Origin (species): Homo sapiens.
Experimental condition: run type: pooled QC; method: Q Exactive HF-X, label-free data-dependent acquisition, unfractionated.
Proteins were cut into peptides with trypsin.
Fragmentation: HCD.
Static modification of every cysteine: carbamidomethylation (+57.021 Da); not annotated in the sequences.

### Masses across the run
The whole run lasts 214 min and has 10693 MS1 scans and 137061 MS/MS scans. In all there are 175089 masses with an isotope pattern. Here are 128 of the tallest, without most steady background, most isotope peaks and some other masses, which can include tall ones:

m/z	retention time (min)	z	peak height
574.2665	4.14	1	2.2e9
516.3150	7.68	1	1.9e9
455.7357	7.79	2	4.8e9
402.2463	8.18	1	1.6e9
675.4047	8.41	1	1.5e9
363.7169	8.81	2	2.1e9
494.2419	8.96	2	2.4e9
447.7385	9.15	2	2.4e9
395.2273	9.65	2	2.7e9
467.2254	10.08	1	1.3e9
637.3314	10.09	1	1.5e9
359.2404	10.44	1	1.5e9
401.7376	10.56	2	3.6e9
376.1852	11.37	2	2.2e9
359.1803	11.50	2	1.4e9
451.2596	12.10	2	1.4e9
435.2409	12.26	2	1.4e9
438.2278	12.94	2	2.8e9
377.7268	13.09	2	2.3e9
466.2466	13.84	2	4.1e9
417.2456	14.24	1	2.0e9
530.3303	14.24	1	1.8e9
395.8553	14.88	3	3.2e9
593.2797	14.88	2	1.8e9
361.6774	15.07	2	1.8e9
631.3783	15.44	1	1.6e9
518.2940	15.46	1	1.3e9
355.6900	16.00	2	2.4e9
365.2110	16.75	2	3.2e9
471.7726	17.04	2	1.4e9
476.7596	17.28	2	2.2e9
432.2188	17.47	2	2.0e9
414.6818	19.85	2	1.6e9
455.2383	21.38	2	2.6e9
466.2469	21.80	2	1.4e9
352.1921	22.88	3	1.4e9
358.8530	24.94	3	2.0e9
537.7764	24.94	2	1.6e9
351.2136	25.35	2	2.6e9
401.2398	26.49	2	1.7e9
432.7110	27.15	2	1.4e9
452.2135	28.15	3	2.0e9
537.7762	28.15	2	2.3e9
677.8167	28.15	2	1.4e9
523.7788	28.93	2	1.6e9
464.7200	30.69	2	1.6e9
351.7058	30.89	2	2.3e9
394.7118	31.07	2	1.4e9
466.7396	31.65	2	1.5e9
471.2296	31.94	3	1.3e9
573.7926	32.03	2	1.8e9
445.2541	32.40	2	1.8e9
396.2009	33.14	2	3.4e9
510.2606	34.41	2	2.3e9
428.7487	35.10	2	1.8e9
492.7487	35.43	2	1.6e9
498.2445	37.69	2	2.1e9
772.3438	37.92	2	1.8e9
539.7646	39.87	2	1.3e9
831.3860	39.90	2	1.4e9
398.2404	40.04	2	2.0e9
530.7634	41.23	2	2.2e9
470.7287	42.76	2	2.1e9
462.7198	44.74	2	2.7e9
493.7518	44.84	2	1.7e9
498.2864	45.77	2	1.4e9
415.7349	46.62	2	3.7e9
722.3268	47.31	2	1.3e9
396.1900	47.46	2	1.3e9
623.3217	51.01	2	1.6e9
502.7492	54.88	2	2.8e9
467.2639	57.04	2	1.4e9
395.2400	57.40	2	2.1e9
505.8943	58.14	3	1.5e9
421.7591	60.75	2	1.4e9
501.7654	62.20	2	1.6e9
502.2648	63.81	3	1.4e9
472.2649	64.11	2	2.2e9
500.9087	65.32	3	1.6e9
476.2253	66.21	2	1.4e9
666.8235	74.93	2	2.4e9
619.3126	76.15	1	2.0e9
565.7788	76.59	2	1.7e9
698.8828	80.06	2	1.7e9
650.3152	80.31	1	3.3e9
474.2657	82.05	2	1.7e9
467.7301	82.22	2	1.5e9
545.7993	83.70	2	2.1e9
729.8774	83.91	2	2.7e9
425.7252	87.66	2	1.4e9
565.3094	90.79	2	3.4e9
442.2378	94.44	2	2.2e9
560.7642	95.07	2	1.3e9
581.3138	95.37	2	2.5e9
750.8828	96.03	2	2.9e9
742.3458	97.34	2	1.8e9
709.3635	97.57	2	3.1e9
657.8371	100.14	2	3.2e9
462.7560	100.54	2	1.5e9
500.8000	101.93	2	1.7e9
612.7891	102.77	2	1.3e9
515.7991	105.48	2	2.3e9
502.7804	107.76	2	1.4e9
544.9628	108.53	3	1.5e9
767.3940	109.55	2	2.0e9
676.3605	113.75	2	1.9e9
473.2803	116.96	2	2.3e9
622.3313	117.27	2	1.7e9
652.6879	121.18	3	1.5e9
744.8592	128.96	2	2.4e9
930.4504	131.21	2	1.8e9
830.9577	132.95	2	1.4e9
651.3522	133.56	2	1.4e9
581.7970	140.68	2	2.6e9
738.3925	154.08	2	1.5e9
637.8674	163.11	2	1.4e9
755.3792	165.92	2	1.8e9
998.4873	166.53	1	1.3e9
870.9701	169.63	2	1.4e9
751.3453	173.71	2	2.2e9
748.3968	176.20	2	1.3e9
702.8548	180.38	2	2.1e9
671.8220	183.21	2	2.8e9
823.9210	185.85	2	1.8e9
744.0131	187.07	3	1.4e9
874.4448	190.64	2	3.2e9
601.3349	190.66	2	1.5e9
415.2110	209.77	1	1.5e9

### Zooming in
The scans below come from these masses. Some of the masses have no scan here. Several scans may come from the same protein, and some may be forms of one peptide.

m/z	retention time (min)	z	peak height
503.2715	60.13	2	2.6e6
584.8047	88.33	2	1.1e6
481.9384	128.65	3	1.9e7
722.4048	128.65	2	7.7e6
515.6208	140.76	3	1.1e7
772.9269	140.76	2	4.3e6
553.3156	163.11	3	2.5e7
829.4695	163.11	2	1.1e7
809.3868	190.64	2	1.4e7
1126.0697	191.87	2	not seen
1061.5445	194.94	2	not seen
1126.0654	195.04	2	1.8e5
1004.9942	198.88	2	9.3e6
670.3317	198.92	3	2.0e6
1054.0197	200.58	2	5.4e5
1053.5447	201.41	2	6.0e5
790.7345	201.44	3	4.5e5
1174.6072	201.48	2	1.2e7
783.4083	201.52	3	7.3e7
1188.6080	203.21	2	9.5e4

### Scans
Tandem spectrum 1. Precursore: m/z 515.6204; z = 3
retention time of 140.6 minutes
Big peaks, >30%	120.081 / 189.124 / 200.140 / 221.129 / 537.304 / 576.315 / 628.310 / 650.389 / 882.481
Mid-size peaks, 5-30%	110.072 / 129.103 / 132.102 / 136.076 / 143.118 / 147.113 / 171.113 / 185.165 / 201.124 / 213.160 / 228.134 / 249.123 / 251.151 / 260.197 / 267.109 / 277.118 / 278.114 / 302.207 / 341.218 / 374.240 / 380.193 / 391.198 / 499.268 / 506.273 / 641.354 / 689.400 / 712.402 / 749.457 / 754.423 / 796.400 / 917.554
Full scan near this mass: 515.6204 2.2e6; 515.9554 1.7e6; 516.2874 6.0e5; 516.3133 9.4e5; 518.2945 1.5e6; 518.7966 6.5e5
Assignment: TFLHEPAVLYNLK (0.99)
From: Myosin-7 (MYH7, P12883)
Ions assigned:
| m/z | ion |
|---|---|
| 110.072 | immonium H |
| 120.081 | immonium F |
| 129.103 | y1-H2O |
| 136.076 | immonium Y |
| 143.118 | int(AV-CO) |
| 147.113 | y1 |
| 171.113 | int(AV) |
| 185.165 | int(VL-CO) |
| 200.140 | int(NL-CO) |
| 213.160 | int(VL) |
| 221.129 | a2 |
| 228.134 | int(NL) |
| 249.123 | b2 |
| 251.151 | int(LH) |
| 260.197 | y2 |
| 267.109 | int(HE) |
| 278.114 | int(YN) |
| 374.240 | y3 |
| 380.193 | int(LHE) |
| 391.198 | int(LYN) |
| 499.268 | b4 |
| 537.304 | y4 |
| 628.310 | b5 |
| 650.389 | y5 |
| 749.457 | y6 |
| 796.400 | b7 |
| 917.554 | y8 |

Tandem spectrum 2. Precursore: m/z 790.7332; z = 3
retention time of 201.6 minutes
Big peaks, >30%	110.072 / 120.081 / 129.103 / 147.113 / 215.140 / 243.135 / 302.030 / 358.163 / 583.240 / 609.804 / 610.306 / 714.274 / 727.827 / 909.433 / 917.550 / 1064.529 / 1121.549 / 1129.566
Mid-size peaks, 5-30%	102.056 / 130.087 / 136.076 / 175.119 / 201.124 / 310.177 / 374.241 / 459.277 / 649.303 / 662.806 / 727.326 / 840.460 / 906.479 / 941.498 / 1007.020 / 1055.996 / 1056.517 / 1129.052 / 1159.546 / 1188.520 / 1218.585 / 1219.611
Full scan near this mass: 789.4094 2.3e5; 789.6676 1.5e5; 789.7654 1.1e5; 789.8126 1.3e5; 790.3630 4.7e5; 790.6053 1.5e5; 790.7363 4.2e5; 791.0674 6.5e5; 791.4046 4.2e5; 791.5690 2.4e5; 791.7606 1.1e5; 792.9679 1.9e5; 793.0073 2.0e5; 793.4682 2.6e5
Assignment: IEDMAMLTFLHEPAVLYNLK with a sodium ion in place of a proton (+21.982 Da); the site is not settled (0.40)
From: Myosin-7 (MYH7, P12883), if the peptide is right
Ions assigned:
| m/z | ion |
|---|---|
| 102.056 | immonium E |
| 110.072 | immonium H |
| 120.081 | immonium F |
| 129.103 | y1-H2O |
| 130.087 | y1-NH3 |
| 136.076 | immonium Y |
| 147.113 | y1 |
| 215.140 | a2 |
| 243.135 | b2 |
| 358.163 | b3 |
| 374.241 | y3 |
| 459.277 | y8²⁺ |
| 727.326 | b12²⁺ |
| 727.827 | b12²⁺ 13C |
| 840.460 | y14²⁺ |
| 917.550 | y8 |
| 941.498 | y16²⁺ |
| 1007.020 | y17²⁺ |
| 1055.996 | b18²⁺ |
| 1064.529 | y18²⁺ |
| 1129.052 | y19²⁺ |

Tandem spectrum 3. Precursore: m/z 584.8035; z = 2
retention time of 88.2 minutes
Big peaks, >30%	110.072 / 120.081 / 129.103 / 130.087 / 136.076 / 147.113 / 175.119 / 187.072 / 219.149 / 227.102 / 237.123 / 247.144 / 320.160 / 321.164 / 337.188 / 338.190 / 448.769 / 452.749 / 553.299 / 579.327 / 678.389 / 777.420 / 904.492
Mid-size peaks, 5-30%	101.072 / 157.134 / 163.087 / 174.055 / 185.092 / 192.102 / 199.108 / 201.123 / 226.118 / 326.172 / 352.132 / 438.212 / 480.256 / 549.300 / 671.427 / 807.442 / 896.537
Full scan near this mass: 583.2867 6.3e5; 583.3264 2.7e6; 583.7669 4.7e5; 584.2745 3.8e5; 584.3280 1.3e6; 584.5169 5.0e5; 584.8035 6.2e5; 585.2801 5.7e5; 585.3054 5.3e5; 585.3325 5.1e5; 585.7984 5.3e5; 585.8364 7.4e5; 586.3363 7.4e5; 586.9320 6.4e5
Assignment: YTPEVVAAYR (0.99)
From: Myosin-7 (MYH7, P12883)
Ions assigned:
| m/z | ion |
|---|---|
| 136.076 | immonium Y |
| 175.119 | y1 |
| 237.123 | a2 |
| 326.172 | int(PEV) |
| 452.749 | y8²⁺ |
| 480.256 | y4 |
| 579.327 | y5 |
| 678.389 | y6 |
| 807.442 | y7 |
| 904.492 | y8 |

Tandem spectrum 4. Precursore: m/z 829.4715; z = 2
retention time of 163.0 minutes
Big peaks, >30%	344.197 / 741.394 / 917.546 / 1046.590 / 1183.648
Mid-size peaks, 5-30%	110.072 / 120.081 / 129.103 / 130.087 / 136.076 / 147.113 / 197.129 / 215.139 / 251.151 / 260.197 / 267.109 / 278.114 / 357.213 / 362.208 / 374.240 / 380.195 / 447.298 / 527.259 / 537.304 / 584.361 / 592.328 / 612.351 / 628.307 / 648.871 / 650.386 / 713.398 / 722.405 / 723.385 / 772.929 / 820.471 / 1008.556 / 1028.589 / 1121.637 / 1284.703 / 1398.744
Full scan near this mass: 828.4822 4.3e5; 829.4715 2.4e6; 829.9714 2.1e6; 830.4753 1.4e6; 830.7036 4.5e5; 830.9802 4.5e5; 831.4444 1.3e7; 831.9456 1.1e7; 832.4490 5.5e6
Compared with scan 1, the neutral mass is about 113.09 Da heavier. The peaks in common include scan 1's y1, y2, y3, y4, y5 and y8. Shifted by that mass: that scan's b2 to 362.208 (b3 here), b4 to 612.351 (b5 here), b5 to 741.394 (b6 here).
Assignment: LTFLHEPAVLYNLK (0.99)
From: Myosin-7 (MYH7, P12883)
Ions assigned:
| m/z | ion |
|---|---|
| 110.072 | immonium H |
| 120.081 | immonium F |
| 129.103 | y1-H2O |
| 130.087 | y1-NH3 |
| 136.076 | immonium Y |
| 147.113 | y1 |
| 197.129 | b2-H2O |
| 215.139 | b2 |
| 251.151 | int(LH) |
| 260.197 | y2 |
| 267.109 | int(HE) |
| 278.114 | int(YN) |
| 344.197 | b3-H2O |
| 357.213 | y3-NH3 |
| 362.208 | b3 |
| 374.240 | y3 |
| 380.195 | int(LHE) |
| 527.259 | int(FLHE) |
| 537.304 | y4 |
| 592.328 | y10²⁺ |
| 612.351 | b5 |
| 648.871 | y11²⁺ |
| 650.386 | y5 |
| 713.398 | y12-H2O²⁺ |
| 722.405 | y12²⁺ |
| 723.385 | b6-H2O |
| 741.394 | b6 |
| 772.929 | y13²⁺ |
| 820.471 | prec-H2O²⁺ |
| 917.546 | y8 |
| 1008.556 | b9 |
| 1028.589 | y9-H2O |
| 1046.590 | y9 |
| 1121.637 | b10 |
| 1183.648 | y10 |
| 1284.703 | b11 |
| 1398.744 | b12 |

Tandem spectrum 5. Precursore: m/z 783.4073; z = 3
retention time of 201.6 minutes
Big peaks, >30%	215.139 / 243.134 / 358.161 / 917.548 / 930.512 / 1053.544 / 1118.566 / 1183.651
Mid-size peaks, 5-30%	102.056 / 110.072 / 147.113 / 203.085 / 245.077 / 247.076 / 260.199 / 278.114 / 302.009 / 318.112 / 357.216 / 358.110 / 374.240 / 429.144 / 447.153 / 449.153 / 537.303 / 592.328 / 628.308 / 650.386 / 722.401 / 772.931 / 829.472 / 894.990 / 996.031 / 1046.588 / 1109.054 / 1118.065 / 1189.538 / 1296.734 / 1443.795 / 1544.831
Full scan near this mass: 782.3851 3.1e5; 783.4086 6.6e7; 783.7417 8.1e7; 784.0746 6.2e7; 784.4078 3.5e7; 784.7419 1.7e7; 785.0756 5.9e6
Compared with scan 4, this peptide measures about 690.27 Da heavier. Recurring here: scan 4's y4, y5, y8, y9, y10, y10²⁺, y12²⁺ and y13²⁺.
Assignment: IEDMAMLTFLHEPAVLYNLK (0.99)
From: Myosin-7 (MYH7, P12883)
Ions assigned:
| m/z | ion |
|---|---|
| 102.056 | immonium E |
| 110.072 | immonium H |
| 147.113 | y1 |
| 203.085 | int(MA) |
| 215.139 | a2 |
| 243.134 | b2 |
| 245.077 | int(ED) |
| 247.076 | int(DM) |
| 260.199 | y2 |
| 278.114 | int(YN) |
| 318.112 | int(DMA) |
| 357.216 | y3-NH3 |
| 358.161 | b3 |
| 374.240 | y3 |
| 447.153 | int(EDMA) |
| 449.153 | int(DMAM) |
| 537.303 | y4 |
| 592.328 | y10²⁺ |
| 650.386 | y5 |
| 722.401 | y12²⁺ |
| 772.931 | y13²⁺ |
| 829.472 | y14²⁺ |
| 894.990 | y15²⁺ |
| 917.548 | y8 |
| 930.512 | y16²⁺ |
| 996.031 | y17²⁺ |
| 1046.588 | y9 |
| 1053.544 | y18²⁺ |
| 1109.054 | y19-H2O²⁺ |
| 1118.065 | y19²⁺ |
| 1118.566 | y19²⁺ 13C |
| 1183.651 | y10 |
| 1296.734 | y11 |
| 1443.795 | y12 |

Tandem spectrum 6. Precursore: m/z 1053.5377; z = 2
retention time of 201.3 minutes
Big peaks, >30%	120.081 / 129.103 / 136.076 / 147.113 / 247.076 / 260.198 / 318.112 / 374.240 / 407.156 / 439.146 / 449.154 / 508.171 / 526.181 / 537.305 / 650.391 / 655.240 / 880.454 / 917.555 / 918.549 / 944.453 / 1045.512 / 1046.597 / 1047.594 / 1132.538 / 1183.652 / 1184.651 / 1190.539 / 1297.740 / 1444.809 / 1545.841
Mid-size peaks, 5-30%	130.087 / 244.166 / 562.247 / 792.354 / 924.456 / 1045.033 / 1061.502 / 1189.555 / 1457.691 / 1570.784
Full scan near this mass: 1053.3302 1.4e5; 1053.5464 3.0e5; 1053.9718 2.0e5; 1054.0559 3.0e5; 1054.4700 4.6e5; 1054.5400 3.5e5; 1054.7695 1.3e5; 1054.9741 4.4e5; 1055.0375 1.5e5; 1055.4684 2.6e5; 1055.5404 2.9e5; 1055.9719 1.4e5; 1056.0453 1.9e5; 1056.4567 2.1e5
Against scan 5, this peptide measures about 242.14 Da lighter. Shared peaks include scan 5's y1, y2, y3, y4, y5, y8, y9 and y10.
Assignment: DMAMLTFLHEPAVLYNLK (0.99)
From: Myosin-7 (MYH7, P12883)
Ions assigned:
| m/z | ion |
|---|---|
| 120.081 | immonium F |
| 129.103 | y1-H2O |
| 130.087 | y1-NH3 |
| 136.076 | immonium Y |
| 147.113 | y1 |
| 247.076 | b2 |
| 260.198 | y2 |
| 318.112 | b3 |
| 374.240 | y3 |
| 449.154 | b4 |
| 537.305 | y4 |
| 562.247 | b5 |
| 650.391 | y5 |
| 792.354 | b7-H2O |
| 917.555 | y8 |
| 1045.033 | prec-NH3²⁺ |
| 1046.597 | y9 |
| 1047.594 | y9 13C |
| 1183.652 | y10 |
| 1184.651 | y10 13C |
| 1189.555 | b10 |

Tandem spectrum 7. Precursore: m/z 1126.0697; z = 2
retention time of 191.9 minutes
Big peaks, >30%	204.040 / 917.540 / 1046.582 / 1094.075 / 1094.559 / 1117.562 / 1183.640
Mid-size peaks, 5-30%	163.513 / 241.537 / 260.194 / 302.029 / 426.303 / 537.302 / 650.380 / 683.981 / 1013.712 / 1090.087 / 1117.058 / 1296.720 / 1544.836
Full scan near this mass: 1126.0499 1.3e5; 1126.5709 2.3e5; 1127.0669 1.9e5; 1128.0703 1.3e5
Assignment: EDMAM(+15.99)LTFLHEPAVLYNLK (0.45); or EDM(+15.99)AMLTFLHEPAVLYNLK (0.45)
Localization is not certain.
From: Myosin-7 (MYH7, P12883)
Ions assigned for the leading candidate:
| m/z | ion |
|---|---|
| 260.194 | y2 |
| 537.302 | y4 |
| 650.380 | y5 |
| 917.540 | y8 |
| 1046.582 | y9 |
| 1117.058 | prec-H2O²⁺ |
| 1117.562 | prec-H2O²⁺ 13C |
| 1183.640 | y10 |
| 1296.720 | y11 |
| 1544.836 | y13 |

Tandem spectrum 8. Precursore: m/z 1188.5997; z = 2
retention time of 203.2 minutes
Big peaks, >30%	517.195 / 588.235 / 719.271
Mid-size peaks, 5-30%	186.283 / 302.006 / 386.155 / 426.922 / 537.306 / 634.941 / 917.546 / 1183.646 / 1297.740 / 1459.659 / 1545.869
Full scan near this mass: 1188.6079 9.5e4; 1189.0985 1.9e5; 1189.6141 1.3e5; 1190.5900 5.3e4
Assignment: (+27.99)-IEDMAMLTFLHEPAVLYNLK (0.40)
From: Myosin-7 (MYH7, P12883), if the peptide is right
Ions assigned:
| m/z | ion |
|---|---|
| 386.155 | b3 |
| 517.195 | b4 |
| 537.306 | y4 |
| 588.235 | b5 |
| 719.271 | b6 |
| 917.546 | y8 |
| 1183.646 | y10 |
| 1459.659 | b12 |

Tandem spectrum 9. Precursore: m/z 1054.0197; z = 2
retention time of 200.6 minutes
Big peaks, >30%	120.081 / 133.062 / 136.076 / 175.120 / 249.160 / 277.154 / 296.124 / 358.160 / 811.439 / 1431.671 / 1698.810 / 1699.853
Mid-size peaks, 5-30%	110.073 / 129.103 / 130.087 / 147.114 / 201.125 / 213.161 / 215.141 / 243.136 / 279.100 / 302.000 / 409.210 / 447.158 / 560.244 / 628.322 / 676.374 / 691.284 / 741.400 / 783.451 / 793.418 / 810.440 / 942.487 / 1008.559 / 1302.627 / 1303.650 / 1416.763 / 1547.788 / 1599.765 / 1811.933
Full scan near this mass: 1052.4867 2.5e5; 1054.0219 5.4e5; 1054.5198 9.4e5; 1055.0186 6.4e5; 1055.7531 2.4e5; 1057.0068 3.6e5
Compared with scan 5, the neutral mass is about 241.18 Da lighter. The peaks in common include scan 5's b2 and b3. Moved by the same mass: that scan's y3 to 133.062 (y1 here), y4 to 296.124 (y2 here), y5 to 409.210 (y3 here), y8 to 676.374 (y6 here), y10 to 942.487 (y8 here).
Assignment: IEDMAMLTFLHEPAVLYN (0.99)
From: Myosin-7 (MYH7, P12883)
Ions assigned:
| m/z | ion |
|---|---|
| 110.073 | immonium H |
| 120.081 | immonium F |
| 133.062 | y1 |
| 136.076 | immonium Y |
| 213.161 | int(VL) |
| 215.141 | a2 |
| 243.136 | b2 |
| 249.160 | int(LY-CO) |
| 277.154 | int(LY) |
| 279.100 | y2-NH3 |
| 296.124 | y2 |
| 358.160 | b3 |
| 409.210 | y3 |
| 447.158 | int(EDMA) |
| 560.244 | b5 |
| 676.374 | y6 |
| 691.284 | b6 |
| 942.487 | y8 |
| 1302.627 | b11 |
| 1303.650 | y11 |
| 1416.763 | y12 |
| 1431.671 | b12 |
| 1547.788 | y13 |
| 1599.765 | b14 |
| 1698.810 | b15 |
| 1811.933 | b16 |

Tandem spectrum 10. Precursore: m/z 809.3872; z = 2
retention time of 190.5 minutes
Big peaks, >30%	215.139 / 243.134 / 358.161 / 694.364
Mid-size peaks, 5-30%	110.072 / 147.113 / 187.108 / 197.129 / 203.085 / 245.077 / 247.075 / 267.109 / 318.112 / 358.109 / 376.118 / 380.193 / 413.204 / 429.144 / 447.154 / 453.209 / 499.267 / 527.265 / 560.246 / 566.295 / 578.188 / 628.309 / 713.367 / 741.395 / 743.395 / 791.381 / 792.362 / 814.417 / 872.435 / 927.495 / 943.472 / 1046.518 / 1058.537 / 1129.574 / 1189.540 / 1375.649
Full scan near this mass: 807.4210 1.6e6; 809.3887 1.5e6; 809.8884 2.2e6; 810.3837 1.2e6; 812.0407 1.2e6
Against scan 9, this peptide measures about 489.26 Da lighter. Recurring here: that scan's b2, b3 and b5. Shifted by that mass: that scan's y6 to 187.108 (y2 here), y12 to 927.495 (y8 here), y13 to 1058.537 (y9 here).
Assignment: IEDMAMLTFLHEPA (0.99)
From: Myosin-7 (MYH7, P12883) (or a close relative)
Ions assigned:
| m/z | ion |
|---|---|
| 110.072 | immonium H |
| 187.108 | y2 |
| 203.085 | int(MA) |
| 215.139 | a2 |
| 243.134 | b2 |
| 245.077 | int(ED) |
| 247.075 | int(DM) |
| 267.109 | int(HE) |
| 318.112 | int(DMA) |
| 358.109 | int(EDM-H2O) |
| 358.161 | b3 |
| 376.118 | int(EDM) |
| 380.193 | int(LHE) |
| 447.154 | int(EDMA) |
| 453.209 | y4 |
| 499.267 | int(TFLH) |
| 527.265 | int(FLHE) |
| 560.246 | b5 |
| 566.295 | y5 |
| 713.367 | y6 |
| 814.417 | y7 |
| 927.495 | y8 |
| 1058.537 | y9 |
| 1129.574 | y10 |
| 1375.649 | y12 |

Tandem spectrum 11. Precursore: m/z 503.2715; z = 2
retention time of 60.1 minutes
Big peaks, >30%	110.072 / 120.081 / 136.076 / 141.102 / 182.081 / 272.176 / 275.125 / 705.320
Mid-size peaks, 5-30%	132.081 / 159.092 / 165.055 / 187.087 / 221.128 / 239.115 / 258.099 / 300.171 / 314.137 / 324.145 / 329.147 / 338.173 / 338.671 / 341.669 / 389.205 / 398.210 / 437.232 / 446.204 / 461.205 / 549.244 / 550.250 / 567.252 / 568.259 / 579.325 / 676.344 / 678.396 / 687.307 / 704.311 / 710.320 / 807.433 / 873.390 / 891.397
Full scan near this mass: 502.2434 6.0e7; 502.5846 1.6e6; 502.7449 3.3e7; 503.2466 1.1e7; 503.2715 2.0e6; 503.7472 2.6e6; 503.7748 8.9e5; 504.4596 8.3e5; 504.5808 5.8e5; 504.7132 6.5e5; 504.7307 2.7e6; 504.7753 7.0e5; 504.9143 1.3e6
Against scan 3, this peptide measures about 163.06 Da lighter. Recurring here: scan 3's y5, y6 and y7.
Assignment: TPEVVAAYR (0.70)
From: Myosin-7 (MYH7, P12883), if the peptide is right
Ions assigned:
| m/z | ion |
|---|---|
| 136.076 | immonium Y |
| 579.325 | y5 |
| 678.396 | y6 |
| 807.433 | y7 |

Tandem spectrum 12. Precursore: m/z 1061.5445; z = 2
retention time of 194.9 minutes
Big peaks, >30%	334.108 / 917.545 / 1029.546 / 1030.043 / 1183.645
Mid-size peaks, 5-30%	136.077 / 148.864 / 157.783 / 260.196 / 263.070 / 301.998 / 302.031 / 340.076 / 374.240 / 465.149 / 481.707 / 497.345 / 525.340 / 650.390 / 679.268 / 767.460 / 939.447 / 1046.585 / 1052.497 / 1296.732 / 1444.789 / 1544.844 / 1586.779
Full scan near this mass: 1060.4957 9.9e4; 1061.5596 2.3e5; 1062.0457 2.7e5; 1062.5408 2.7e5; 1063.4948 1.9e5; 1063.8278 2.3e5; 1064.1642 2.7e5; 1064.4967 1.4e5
Relative to scan 6, this peptide measures about 16.01 Da heavier. Shared peaks include scan 6's y2, y3, y5, y8, y9 and y10.
Assignment: DM(+15.99)AMLTFLHEPAVLYNLK (0.99)
From: Myosin-7 (MYH7, P12883)
Ions assigned:
| m/z | ion |
|---|---|
| 136.077 | immonium Y |
| 260.196 | y2 |
| 263.070 | b2 |
| 334.108 | b3 |
| 374.240 | y3 |
| 465.149 | b4 |
| 650.390 | y5 |
| 679.268 | b6 |
| 917.545 | y8 |
| 939.447 | b8 |
| 1029.546 | y9-NH3 |
| 1046.585 | y9 |
| 1183.645 | y10 |
| 1296.732 | y11 |
| 1544.844 | y13 |

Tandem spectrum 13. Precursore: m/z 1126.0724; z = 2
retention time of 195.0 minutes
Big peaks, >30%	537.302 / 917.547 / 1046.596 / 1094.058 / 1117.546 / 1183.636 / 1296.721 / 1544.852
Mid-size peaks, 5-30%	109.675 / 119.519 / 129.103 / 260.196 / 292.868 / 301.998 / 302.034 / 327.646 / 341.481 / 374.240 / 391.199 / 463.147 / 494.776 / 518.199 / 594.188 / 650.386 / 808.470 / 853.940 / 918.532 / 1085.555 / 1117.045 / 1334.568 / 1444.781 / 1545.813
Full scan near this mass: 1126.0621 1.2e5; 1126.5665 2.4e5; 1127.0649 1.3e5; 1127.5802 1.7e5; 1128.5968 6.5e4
Against scan 12, the neutral mass is about 129.06 Da heavier. The peaks in common include that scan's y2, y3, y5, y8, y9, y10, y11 and y13.
Assignment: EDM(+15.99)AMLTFLHEPAVLYNLK (0.80); or EDMAM(+15.99)LTFLHEPAVLYNLK (0.10)
Localization is not certain.
From: Myosin-7 (MYH7, P12883)
Ions assigned for the leading candidate:
| m/z | ion |
|---|---|
| 129.103 | y1-H2O |
| 260.196 | y2 |
| 374.240 | y3 |
| 391.199 | int(LYN) |
| 463.147 | b4 |
| 537.302 | y4 |
| 594.188 | b5 |
| 650.386 | y5 |
| 917.547 | y8 |
| 1046.596 | y9 |
| 1094.058 | prec-CH4SO²⁺ |
| 1117.045 | prec-H2O²⁺ |
| 1117.546 | prec-NH3²⁺ |
| 1183.636 | y10 |
| 1296.721 | y11 |
| 1334.568 | b11 |
| 1544.852 | y13 |

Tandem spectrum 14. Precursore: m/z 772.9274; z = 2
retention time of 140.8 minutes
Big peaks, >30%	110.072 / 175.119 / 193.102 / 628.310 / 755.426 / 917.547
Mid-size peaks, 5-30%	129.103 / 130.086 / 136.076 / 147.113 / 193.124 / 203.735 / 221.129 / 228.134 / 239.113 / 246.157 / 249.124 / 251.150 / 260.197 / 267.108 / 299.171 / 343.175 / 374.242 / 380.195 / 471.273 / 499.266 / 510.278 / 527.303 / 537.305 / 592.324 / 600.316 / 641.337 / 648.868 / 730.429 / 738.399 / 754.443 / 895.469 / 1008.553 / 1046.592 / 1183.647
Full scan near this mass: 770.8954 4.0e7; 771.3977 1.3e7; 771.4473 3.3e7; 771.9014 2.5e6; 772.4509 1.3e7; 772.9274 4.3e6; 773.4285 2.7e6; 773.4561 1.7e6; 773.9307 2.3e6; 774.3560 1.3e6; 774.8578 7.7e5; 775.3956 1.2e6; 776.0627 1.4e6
The same neutral mass as scan 1, at another charge and at about the same time. The peaks in common include that scan's b2, b4, b5, y1, y2, y3, y4 and y8.
Assignment: TFLHEPAVLYNLK (0.99)
From: Myosin-7 (MYH7, P12883)
Ions assigned:
| m/z | ion |
|---|---|
| 110.072 | immonium H |
| 129.103 | y1-H2O |
| 130.086 | y1-NH3 |
| 136.076 | immonium Y |
| 147.113 | y1 |
| 221.129 | a2 |
| 228.134 | int(NL) |
| 239.113 | int(HE-CO) |
| 249.124 | b2 |
| 251.150 | int(LH) |
| 260.197 | y2 |
| 267.108 | int(HE) |
| 374.242 | y3 |
| 380.195 | int(LHE) |
| 471.273 | a4 |
| 499.266 | b4 |
| 537.305 | y4 |
| 592.324 | y10²⁺ |
| 600.316 | a5 |
| 628.310 | b5 |
| 648.868 | y11²⁺ |
| 895.469 | b8 |
| 917.547 | y8 |
| 1008.553 | b9 |
| 1046.592 | y9 |
| 1183.647 | y10 |

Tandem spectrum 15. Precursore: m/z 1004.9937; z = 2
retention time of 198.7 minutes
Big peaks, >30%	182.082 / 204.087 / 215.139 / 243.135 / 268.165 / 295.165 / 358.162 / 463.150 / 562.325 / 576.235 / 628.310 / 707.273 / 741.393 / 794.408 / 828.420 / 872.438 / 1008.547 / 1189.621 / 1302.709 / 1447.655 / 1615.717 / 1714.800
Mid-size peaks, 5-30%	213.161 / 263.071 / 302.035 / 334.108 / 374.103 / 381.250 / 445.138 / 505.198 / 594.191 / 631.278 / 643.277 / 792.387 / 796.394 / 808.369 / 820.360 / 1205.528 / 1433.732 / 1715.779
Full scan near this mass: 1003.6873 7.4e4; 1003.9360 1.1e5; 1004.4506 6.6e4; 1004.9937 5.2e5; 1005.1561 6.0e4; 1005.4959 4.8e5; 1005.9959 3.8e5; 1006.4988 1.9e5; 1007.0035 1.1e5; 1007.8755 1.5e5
Assignment: IEDM(+15.99)AMLTFLHEPAVLY (0.99)
From: Myosin-7 (MYH7, P12883)
Ions assigned:
| m/z | ion |
|---|---|
| 182.082 | y1 |
| 213.161 | int(VL) |
| 215.139 | a2 |
| 243.135 | b2 |
| 263.071 | int(DM(+15.99)) |
| 268.165 | int(PAV) |
| 295.165 | y2 |
| 334.108 | int(DM(+15.99)A) |
| 358.162 | b3 |
| 381.250 | int(PAVL) |
| 463.150 | int(EDM(+15.99)A) |
| 505.198 | b4 |
| 562.325 | y5 |
| 576.235 | b5 |
| 643.277 | b6-CH4SO |
| 707.273 | b6 |
| 808.369 | b14²⁺ |
| 820.360 | b7 |
| 828.420 | y7 |
| 1189.621 | y10 |
| 1302.709 | y11 |
| 1433.732 | y12 |
| 1447.655 | b12 |
| 1714.800 | b15 |

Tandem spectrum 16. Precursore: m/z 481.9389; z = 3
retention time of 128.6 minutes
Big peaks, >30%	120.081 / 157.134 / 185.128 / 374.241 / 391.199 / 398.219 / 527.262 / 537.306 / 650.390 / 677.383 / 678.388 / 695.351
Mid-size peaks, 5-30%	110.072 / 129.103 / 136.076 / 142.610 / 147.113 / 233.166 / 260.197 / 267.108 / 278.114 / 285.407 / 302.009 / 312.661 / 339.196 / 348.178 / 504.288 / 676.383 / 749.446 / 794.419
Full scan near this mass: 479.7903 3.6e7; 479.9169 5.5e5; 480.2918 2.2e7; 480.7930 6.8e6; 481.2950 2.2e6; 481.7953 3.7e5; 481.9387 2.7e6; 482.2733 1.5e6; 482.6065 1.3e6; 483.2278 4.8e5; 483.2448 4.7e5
Relative to scan 1, this peptide measures about 101.04 Da lighter. Shared peaks include that scan's y1, y2, y3, y4 and y5. Moved by the same mass: that scan's b4 to 398.219 (b3 here), b5 to 527.262 (b4 here), b7 to 695.351 (b6 here).
Assignment: FLHEPAVLYNLK (0.99)
From: Myosin-7 (MYH7, P12883)
Ions assigned:
| m/z | ion |
|---|---|
| 110.072 | immonium H |
| 120.081 | immonium F |
| 129.103 | y1-H2O |
| 136.076 | immonium Y |
| 147.113 | y1 |
| 233.166 | a2 |
| 260.197 | y2 |
| 267.108 | int(HE) |
| 278.114 | int(YN) |
| 312.661 | b5²⁺ |
| 348.178 | b6²⁺ |
| 374.241 | y3 |
| 391.199 | int(LYN) |
| 398.219 | b3 |
| 527.262 | b4 |
| 537.306 | y4 |
| 650.390 | y5 |
| 695.351 | b6 |
| 794.419 | b7 |

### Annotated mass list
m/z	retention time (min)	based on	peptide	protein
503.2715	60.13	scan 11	TPEVVAAYR (uncertain)	MYH7, if the peptide is right
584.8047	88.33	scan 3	YTPEVVAAYR	MYH7
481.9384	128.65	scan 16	FLHEPAVLYNLK	MYH7
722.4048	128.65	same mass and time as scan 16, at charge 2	FLHEPAVLYNLK	MYH7
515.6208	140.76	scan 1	TFLHEPAVLYNLK	MYH7
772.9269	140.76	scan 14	TFLHEPAVLYNLK	MYH7
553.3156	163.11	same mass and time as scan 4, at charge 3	LTFLHEPAVLYNLK	MYH7
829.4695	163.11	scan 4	LTFLHEPAVLYNLK	MYH7
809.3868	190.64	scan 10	IEDMAMLTFLHEPA	MYH7 (or a close relative)
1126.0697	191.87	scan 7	EDMAM(+15.99)LTFLHEPAVLYNLK (site uncertain)	MYH7
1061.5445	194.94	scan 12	DM(+15.99)AMLTFLHEPAVLYNLK	MYH7
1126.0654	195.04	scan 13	EDM(+15.99)AMLTFLHEPAVLYNLK (site uncertain)	MYH7
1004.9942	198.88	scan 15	IEDM(+15.99)AMLTFLHEPAVLY	MYH7
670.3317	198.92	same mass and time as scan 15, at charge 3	IEDM(+15.99)AMLTFLHEPAVLY	MYH7
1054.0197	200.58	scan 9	IEDMAMLTFLHEPAVLYN	MYH7
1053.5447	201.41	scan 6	DMAMLTFLHEPAVLYNLK	MYH7
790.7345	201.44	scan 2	IEDMAMLTFLHEPAVLYNLK and a sodium ion in place of a proton (+21.982 Da), position not fixed by the fragments (only a guess)	MYH7, if the peptide is right
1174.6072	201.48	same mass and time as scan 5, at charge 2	IEDMAMLTFLHEPAVLYNLK	MYH7
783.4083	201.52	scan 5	IEDMAMLTFLHEPAVLYNLK	MYH7
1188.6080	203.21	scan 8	(+27.99)-IEDMAMLTFLHEPAVLYNLK (only a guess)	MYH7, if the peptide is right

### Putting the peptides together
- Scans 1, 3, 4, 5, 6, 7, 9, 10, 12, 13, 14, 15 and 16: 10 peptides of Myosin-7 (MYH7, P12883). These scans cover residues 87-106 and 134-143 of its 1935 residues. 1 of the peptides could also come from a close relative. Scans 2, 8 and 11 may belong here too.